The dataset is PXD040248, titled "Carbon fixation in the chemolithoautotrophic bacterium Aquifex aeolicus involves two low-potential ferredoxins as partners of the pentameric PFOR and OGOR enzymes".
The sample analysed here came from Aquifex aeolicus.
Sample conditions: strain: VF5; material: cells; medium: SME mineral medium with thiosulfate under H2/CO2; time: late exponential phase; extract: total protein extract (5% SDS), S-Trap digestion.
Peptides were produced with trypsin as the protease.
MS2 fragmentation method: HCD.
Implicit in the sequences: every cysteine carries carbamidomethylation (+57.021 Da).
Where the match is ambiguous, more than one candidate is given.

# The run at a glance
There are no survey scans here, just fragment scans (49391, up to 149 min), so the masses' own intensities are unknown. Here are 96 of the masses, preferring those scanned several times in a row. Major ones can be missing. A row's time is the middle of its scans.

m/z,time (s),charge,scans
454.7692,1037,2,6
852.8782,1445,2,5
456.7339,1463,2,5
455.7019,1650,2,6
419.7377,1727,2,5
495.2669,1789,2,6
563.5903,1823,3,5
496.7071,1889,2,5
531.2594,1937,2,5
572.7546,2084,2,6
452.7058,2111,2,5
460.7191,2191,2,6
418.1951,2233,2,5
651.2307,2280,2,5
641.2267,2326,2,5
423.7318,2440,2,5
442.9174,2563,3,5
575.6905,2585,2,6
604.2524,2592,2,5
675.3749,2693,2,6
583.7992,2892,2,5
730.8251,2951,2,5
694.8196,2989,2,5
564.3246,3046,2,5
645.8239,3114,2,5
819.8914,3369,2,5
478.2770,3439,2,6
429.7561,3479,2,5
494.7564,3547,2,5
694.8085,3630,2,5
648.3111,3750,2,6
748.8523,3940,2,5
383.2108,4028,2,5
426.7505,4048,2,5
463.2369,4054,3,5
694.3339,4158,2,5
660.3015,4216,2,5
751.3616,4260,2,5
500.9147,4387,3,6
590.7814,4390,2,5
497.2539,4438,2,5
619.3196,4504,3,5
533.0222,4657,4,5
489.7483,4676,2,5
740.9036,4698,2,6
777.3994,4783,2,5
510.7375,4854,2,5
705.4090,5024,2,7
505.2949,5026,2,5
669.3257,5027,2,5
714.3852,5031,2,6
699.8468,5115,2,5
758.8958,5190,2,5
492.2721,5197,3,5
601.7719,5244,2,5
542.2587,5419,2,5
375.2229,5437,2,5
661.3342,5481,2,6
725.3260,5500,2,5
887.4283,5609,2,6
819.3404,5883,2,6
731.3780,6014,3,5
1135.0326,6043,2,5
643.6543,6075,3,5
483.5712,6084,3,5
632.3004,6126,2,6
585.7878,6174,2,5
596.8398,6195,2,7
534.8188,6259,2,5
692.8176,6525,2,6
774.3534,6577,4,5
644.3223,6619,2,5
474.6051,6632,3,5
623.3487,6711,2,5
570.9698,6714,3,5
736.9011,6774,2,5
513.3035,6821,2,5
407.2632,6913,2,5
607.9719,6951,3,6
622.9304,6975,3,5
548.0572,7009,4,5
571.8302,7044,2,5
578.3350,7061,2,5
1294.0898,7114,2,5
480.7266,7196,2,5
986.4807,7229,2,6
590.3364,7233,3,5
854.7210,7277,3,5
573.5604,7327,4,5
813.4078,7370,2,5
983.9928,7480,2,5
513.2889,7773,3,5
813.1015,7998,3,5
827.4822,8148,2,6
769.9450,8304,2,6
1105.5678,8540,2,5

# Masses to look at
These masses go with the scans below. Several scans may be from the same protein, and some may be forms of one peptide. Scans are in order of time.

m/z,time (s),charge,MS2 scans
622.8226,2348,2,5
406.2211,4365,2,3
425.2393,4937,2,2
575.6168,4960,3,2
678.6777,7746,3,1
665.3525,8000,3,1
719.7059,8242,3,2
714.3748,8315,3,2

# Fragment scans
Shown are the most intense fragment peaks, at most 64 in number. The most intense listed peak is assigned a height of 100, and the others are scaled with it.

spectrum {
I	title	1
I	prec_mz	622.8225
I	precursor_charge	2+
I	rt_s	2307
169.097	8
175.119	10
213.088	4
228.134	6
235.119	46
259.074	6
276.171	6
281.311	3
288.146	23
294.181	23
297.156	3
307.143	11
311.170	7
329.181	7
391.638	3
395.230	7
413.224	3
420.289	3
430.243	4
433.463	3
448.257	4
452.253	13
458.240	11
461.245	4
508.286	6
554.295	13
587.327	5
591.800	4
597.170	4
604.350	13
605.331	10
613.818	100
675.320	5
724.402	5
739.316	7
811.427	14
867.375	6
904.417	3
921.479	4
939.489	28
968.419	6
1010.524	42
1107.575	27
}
Possible sequences:
#1 HPAQSTTFTVR (very high)
From: Peroxiredoxin (aq_858, O67024)
Explained peaks: internal-PA (169.097) | y1 (175.119) | b2 (235.119) | b3-H2O (288.146) | internal-PAQ (297.156) | y8-H2O 2+ (461.245) | y10 2+ (554.295) | precursor-H2O 2+ (613.818) | y6 (724.402) | y7 (811.427) | y8-H2O (921.479) | y8 (939.489) | y9 (1010.524) | y10 (1107.575)

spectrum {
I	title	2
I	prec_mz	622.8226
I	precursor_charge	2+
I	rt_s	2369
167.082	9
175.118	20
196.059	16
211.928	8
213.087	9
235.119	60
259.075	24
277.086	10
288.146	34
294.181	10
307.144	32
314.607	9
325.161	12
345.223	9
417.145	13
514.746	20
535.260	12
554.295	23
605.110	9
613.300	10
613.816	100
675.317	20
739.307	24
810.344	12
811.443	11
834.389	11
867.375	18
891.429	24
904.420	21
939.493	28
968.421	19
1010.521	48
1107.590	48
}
Same precursor as scan 1. Shared peaks include scan 1's b2, y1, y7, y8, y9, y10 and y10 2+.
Possible sequences:
#1 HPAQSTTFTVR (very high)
From: Peroxiredoxin (aq_858, O67024)
Explained peaks: y1 (175.118) | b2 (235.119) | b3-H2O (288.146) | y10 2+ (554.295) | precursor-H2O 2+ (613.816) | y7 (811.443) | y8 (939.493) | y9 (1010.521) | y10 (1107.590)

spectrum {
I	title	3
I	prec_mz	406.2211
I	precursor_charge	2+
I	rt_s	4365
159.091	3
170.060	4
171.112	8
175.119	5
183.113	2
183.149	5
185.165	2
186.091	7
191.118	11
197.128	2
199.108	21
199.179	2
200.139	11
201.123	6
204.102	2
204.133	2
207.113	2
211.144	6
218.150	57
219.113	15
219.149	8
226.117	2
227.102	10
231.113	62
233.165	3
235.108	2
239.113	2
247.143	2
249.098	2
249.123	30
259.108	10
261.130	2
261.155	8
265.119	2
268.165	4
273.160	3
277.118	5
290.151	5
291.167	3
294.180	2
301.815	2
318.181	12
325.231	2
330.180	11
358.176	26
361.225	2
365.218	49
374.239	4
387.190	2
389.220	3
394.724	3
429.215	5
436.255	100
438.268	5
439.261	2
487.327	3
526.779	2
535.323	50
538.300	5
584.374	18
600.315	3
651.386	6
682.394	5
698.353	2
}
Possible sequences:
#1 EFVAFAK (very high)
From: Peroxiredoxin (aq_858, O67024)
Explained peaks: internal-VA (171.112) | internal-AF-CO (191.118) | y2-H2O (200.139) | y2-NH3 (201.123) | y2 (218.150) | internal-AF (219.113) | internal-FV-CO (219.149) | internal-FV (247.143) | a2 (249.123) | b2-H2O (259.108) | y5 2+ (268.165) | b2 (277.118) | internal-AFA (290.151) | internal-FVA (318.181) | b3-H2O (358.176) | y3 (365.218) | internal-VAFA (389.220) | b4-H2O (429.215) | y4 (436.255) | y5 (535.323) | y6 (682.394)

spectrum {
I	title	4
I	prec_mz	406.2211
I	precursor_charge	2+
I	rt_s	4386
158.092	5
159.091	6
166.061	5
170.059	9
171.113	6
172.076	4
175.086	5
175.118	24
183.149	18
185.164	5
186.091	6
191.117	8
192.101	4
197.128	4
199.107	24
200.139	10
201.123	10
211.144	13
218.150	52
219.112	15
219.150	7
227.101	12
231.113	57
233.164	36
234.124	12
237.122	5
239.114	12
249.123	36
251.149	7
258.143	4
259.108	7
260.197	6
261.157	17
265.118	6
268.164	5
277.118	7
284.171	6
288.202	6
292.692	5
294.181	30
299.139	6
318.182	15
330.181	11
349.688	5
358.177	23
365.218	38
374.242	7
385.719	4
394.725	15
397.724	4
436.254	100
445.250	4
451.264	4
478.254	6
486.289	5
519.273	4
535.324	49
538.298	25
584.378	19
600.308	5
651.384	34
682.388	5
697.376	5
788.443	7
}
Same precursor as scan 3 and at about the same time. Shared peaks include scan 3's b2, y2, y3, y4, y5, y5 2+ and y6.
Possible sequences:
#1 EFVAFAK (very high)
From: Peroxiredoxin (aq_858, O67024)
Explained peaks: y2-H2O (200.139) | y2-NH3 (201.123) | y2 (218.150) | a2 (249.123) | b2-H2O (259.108) | y5 2+ (268.164) | b2 (277.118) | internal-FVA (318.182) | b3-H2O (358.177) | y3 (365.218) | y4 (436.254) | y5 (535.324) | y6 (682.388)

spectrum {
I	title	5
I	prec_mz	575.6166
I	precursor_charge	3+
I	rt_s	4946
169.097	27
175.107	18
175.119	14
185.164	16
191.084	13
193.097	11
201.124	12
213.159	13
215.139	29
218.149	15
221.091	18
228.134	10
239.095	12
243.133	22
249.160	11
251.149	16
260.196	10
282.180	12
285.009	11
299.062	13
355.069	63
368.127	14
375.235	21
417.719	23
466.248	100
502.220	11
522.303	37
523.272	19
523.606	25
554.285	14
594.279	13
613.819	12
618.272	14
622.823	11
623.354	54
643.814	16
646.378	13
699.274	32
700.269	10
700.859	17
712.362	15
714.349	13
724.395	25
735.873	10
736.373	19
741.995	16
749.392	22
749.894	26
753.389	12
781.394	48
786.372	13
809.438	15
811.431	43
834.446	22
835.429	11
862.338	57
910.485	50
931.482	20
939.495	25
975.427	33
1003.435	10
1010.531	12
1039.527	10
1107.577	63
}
Compared with scan 2, this peptide measures about 480.20 Da heavier. The peaks in common include that scan's y1, y7, y8, y9 and y10.
Possible sequences:
#1 YGM(+15.99)IHPAQSTTFTVR (very high)
From: Peroxiredoxin (aq_858, O67024)
Explained peaks: y1 (175.119) | a2 (193.097) | b2 (221.091) | b3 (368.127) | y3 (375.235) | y4 (522.303) | precursor-CH4SO 3+ (554.285) | y11-H2O 2+ (613.819) | b5 (618.272) | y11 2+ (622.823) | y5 (623.354) | y6 (724.395) | y14-CH4SO 2+ (749.392) | y14-CH4SO 2+ isotope (749.894) | y14 2+ (781.394) | b7 (786.372) | y7 (811.431) | y8 (939.495) | y9 (1010.531) | y10 (1107.577)

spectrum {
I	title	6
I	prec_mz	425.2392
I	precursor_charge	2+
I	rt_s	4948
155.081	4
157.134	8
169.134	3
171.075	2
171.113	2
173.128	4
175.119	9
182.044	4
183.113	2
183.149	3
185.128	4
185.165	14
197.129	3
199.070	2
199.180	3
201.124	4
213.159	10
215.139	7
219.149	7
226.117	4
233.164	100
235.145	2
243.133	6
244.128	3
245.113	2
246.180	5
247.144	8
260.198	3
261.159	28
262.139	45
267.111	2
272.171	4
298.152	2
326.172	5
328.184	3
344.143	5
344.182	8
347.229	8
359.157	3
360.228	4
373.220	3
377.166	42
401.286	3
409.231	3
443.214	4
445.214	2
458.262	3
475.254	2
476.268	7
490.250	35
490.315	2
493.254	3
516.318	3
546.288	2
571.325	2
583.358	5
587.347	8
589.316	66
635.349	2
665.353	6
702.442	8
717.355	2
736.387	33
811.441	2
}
Possible sequences:
#1 LFVIDDK (very high)
From: Peroxiredoxin (aq_858, O67024)
Explained peaks: internal-VI-CO (185.165) | internal-VI (213.159) | internal-FV-CO (219.149) | a2 (233.164) | y2-H2O (244.128) | y2-NH3 (245.113) | internal-FV (247.144) | b2 (261.159) | y2 (262.139) | internal-VID (328.184) | internal-IDD (344.143) | y3-H2O (359.157) | b3 (360.228) | y3 (377.166) | internal-VIDD (443.214) | internal-FVID (475.254) | y4 (490.250) | y5 (589.316) | y6 (736.387)

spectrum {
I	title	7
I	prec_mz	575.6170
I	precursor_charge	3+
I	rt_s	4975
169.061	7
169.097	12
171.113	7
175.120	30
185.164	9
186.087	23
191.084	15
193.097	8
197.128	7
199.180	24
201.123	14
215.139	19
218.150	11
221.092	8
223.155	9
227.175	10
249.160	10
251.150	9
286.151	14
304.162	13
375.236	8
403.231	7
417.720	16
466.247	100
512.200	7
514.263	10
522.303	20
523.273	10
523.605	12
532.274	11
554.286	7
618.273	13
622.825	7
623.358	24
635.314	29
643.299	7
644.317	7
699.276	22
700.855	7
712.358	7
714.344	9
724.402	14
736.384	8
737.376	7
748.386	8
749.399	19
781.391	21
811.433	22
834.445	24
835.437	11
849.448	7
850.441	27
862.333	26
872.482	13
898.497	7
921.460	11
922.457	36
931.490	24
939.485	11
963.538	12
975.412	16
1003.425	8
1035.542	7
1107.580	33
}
Same precursor as scan 5 and at about the same time. Shared peaks include that scan's y4, y5, y6, y7, y8, y10, y11 2+ and y14 2+.
Possible sequences:
#1 YGM(+15.99)IHPAQSTTFTVR (very high)
From: Peroxiredoxin (aq_858, O67024)
Explained peaks: y1 (175.120) | a2 (193.097) | b2 (221.092) | y3 (375.236) | y4 (522.303) | y10 2+ (554.286) | b5 (618.273) | y11 2+ (622.825) | y5 (623.358) | y6 (724.402) | y14-CH4SO 2+ (749.399) | y14 2+ (781.391) | y7 (811.433) | y8-NH3 (922.457) | y8 (939.485) | y10 (1107.580)

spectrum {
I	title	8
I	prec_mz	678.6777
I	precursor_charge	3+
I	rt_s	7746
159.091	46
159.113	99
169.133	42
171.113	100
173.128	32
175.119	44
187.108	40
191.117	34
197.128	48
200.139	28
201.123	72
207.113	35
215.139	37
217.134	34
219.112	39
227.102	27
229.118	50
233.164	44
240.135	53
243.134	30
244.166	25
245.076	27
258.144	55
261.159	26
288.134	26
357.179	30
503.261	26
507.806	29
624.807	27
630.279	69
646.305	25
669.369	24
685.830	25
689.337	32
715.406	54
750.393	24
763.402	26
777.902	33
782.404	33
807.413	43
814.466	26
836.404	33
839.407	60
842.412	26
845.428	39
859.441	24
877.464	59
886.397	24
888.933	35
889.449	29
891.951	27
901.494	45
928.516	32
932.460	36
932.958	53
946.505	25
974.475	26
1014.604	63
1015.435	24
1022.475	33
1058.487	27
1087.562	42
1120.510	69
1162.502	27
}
Possible sequences:
#1 GLSVDSNFSHIAWVM(+15.99)NIK (low)
From: Peroxiredoxin (aq_858, O67024), if the peptide is right
Explained peaks: W immonium (159.091) | b2 (171.113) | b3-H2O (240.135) | b3 (258.144) | y14-CH4SO 2+ (807.413) | y14 2+ (839.407) | y7 (877.464) | y15 2+ (888.933) | y16 2+ (932.460) | y16 2+ isotope (932.958)

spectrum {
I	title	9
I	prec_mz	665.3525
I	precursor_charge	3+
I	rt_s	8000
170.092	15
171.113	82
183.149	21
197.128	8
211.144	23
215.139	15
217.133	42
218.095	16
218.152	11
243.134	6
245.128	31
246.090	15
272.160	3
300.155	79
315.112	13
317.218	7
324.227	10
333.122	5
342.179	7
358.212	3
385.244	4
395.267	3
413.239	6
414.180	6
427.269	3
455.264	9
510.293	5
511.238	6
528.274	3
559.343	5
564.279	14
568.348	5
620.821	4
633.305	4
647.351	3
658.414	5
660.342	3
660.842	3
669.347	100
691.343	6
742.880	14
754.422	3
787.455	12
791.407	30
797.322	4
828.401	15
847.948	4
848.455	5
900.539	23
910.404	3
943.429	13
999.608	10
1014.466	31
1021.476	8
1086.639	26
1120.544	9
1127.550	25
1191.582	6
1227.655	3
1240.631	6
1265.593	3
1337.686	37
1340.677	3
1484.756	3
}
Possible sequences:
#1 GIEIPFPIIADHNMEVAK (very high)
From: Peroxiredoxin (aq_858, O67024)
Explained peaks: b2 (171.113) | internal-IP-CO (183.149) | internal-IP (211.144) | internal-IE-CO (215.139) | internal-PF-CO (217.133) | internal-NM-CO (218.095) | y2 (218.152) | internal-IE (243.134) | internal-PF (245.128) | internal-NM (246.090) | a3 (272.160) | b3 (300.155) | y3 (317.218) | internal-PII (324.227) | internal-PFP (342.179) | internal-IPF (358.212) | a4 (385.244) | internal-PIIA (395.267) | b4 (413.239) | internal-IPFP (455.264) | b5 (510.293) | y10 2+ (564.279) | internal-PFPII (568.348) | y11 2+ (620.821) | internal-PIIADH (647.351) | y12-H2O 2+ (660.342) | y12-H2O 2+ isotope (660.842) | y12 2+ (669.347) | y6 (691.343) | y13 2+ (742.880) | y14 2+ (791.407) | y7 (828.401) | y15 2+ (847.948) | y15 2+ isotope (848.455) | y8 (943.429) | y9 (1014.466) | y10 (1127.550) | y11 (1240.631) | y12 (1337.686) | y13 (1484.756)

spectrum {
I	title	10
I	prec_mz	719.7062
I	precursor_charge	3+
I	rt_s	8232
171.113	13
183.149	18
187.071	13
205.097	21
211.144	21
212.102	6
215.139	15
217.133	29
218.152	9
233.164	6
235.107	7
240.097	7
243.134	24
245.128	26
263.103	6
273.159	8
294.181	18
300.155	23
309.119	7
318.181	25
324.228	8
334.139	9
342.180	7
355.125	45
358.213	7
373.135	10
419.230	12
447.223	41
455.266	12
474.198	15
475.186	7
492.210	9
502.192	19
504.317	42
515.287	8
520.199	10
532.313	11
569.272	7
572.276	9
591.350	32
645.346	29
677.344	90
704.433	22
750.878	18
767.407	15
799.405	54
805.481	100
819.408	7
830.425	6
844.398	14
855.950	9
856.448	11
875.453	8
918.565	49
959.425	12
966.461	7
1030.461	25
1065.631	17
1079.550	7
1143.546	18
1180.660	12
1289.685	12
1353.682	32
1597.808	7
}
Possible sequences:
#1 FGIEIPFPIIADHNM(+15.99)EVAK (very high)
From: Peroxiredoxin (aq_858, O67024)
Explained peaks: b2 (205.097) | y2 (218.152) | internal-GIE (300.155) | b3 (318.181) | internal-PII (324.228) | internal-PFP (342.180) | internal-IPF (358.213) | a4 (419.230) | b4 (447.223) | internal-IPFP (455.266) | y10 2+ (572.276) | y12-CH4SO 2+ (645.346) | y12 2+ (677.344) | y13 2+ (750.878) | y14-CH4SO 2+ (767.407) | y14 2+ (799.405) | y7 (844.398) | y15 2+ (855.950) | y15 2+ isotope (856.448) | y8 (959.425) | y9-CH4SO (966.461) | y9 (1030.461) | y10-CH4SO (1079.550) | y10 (1143.546) | y12-CH4SO (1289.685) | y12 (1353.682) | y14 (1597.808)
Probably co-isolated: EGADFITLSPIFK [z=2] - b2 (187.071) | y2 (294.181) | b4 (373.135) | y4 (504.317) | b5 (520.199) | y5 (591.350) | y6 (704.433) | y7 (805.481) | y8 (918.565) | y9 (1065.631) | y10 (1180.660)

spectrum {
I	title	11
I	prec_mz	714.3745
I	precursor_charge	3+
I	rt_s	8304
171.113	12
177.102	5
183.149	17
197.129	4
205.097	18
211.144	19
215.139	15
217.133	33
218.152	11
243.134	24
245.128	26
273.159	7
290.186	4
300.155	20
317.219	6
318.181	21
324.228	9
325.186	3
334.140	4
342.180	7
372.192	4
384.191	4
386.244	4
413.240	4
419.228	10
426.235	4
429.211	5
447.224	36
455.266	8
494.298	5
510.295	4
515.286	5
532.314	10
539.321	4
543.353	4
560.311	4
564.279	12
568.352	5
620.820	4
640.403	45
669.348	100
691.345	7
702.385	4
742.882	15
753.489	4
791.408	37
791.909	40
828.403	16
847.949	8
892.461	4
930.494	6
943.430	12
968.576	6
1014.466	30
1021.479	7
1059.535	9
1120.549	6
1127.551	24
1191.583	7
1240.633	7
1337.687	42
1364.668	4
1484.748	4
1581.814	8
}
Compared with scan 10, the neutral mass is about 16.00 Da lighter. Shared peaks include that scan's b2, b3, b4 and y2. Shifted by that mass, divided by the ion's charge: that scan's y7 to 828.403, y8 to 943.430, y9 to 1014.466, y10 to 1127.551, y10 2+ to 564.279.
Possible sequences:
#1 FGIEIPFPIIADHNMEVAK (very high)
From: Peroxiredoxin (aq_858, O67024)
Explained peaks: internal-GI (171.113) | a2 (177.102) | internal-IP-CO (183.149) | b2 (205.097) | internal-IP (211.144) | internal-IE-CO (215.139) | internal-PF-CO (217.133) | y2 (218.152) | internal-IE (243.134) | internal-PF (245.128) | a3 (290.186) | internal-GIE (300.155) | y3 (317.219) | b3 (318.181) | internal-PII (324.228) | internal-PFP (342.180) | internal-GIEI (413.240) | a4 (419.228) | b4-H2O (429.211) | b4 (447.224) | internal-IPFP (455.266) | internal-PIIAD (510.295) | a5 (532.314) | b5 (560.311) | y10 2+ (564.279) | internal-PFPII (568.352) | y11 2+ (620.820) | y12 2+ (669.348) | y6 (691.345) | y13 2+ (742.882) | y14 2+ (791.408) | y14 2+ isotope (791.909) | y7 (828.403) | y15 2+ (847.949) | y8 (943.430) | y9 (1014.466) | y10 (1127.551) | y11 (1240.633) | y12 (1337.687) | y13 (1484.748) | y14 (1581.814)

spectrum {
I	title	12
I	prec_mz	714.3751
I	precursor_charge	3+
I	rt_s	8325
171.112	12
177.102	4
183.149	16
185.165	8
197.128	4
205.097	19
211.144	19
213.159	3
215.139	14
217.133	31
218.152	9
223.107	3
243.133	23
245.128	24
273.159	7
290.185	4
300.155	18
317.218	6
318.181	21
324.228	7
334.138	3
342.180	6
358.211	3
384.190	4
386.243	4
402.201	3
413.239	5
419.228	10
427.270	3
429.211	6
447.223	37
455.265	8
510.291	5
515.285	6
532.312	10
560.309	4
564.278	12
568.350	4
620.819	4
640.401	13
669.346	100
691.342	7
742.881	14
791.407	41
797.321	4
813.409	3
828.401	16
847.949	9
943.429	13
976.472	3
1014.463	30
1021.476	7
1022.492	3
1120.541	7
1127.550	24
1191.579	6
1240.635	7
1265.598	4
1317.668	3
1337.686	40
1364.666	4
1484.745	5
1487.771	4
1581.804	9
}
The same precursor as scan 11 and at about the same time. The peaks in common include that scan's y11 2+, y12, y12 2+, y13, y13 2+, y14, y14 2+ and y15 2+.
Possible sequences:
#1 FGIEIPFPIIADHNMEVAK (very high)
From: Peroxiredoxin (aq_858, O67024)
Explained peaks: internal-GI (171.112) | a2 (177.102) | internal-IP-CO (183.149) | b2 (205.097) | internal-IP (211.144) | internal-IE-CO (215.139) | internal-PF-CO (217.133) | y2 (218.152) | internal-IE (243.133) | internal-PF (245.128) | a3 (290.185) | internal-GIE (300.155) | y3 (317.218) | b3 (318.181) | internal-PII (324.228) | internal-PFP (342.180) | internal-IPF (358.211) | internal-GIEI (413.239) | a4 (419.228) | b4-H2O (429.211) | b4 (447.223) | internal-IPFP (455.265) | internal-PIIAD (510.291) | a5 (532.312) | b5 (560.309) | y10 2+ (564.278) | internal-PFPII (568.350) | y11 2+ (620.819) | y12 2+ (669.346) | y6 (691.342) | y13 2+ (742.881) | y14 2+ (791.407) | y7 (828.401) | y15 2+ (847.949) | y8 (943.429) | y9 (1014.463) | y10 (1127.550) | y11 (1240.635) | y12 (1337.686) | y13 (1484.745) | y14 (1581.804)

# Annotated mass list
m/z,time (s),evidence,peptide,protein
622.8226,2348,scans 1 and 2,HPAQSTTFTVR,aq_858
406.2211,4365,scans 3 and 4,EFVAFAK,aq_858
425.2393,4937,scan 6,LFVIDDK,aq_858
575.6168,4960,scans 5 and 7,YGM(+15.99)IHPAQSTTFTVR,aq_858
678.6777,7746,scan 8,GLSVDSNFSHIAWVM(+15.99)NIK (uncertain),"aq_858, if the peptide is right"
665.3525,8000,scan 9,GIEIPFPIIADHNMEVAK,aq_858
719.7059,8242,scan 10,FGIEIPFPIIADHNM(+15.99)EVAK,aq_858
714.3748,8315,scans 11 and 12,FGIEIPFPIIADHNMEVAK,aq_858

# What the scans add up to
- Scans 1, 2, 3, 4, 5, 6, 7, 9, 10, 11 and 12: 6 peptides of Peroxiredoxin (aq_858, O67024). These scans cover residues 52-58, 92-110, 112-126 and 128-134 of its 222 residues. Scan 8 may belong here too.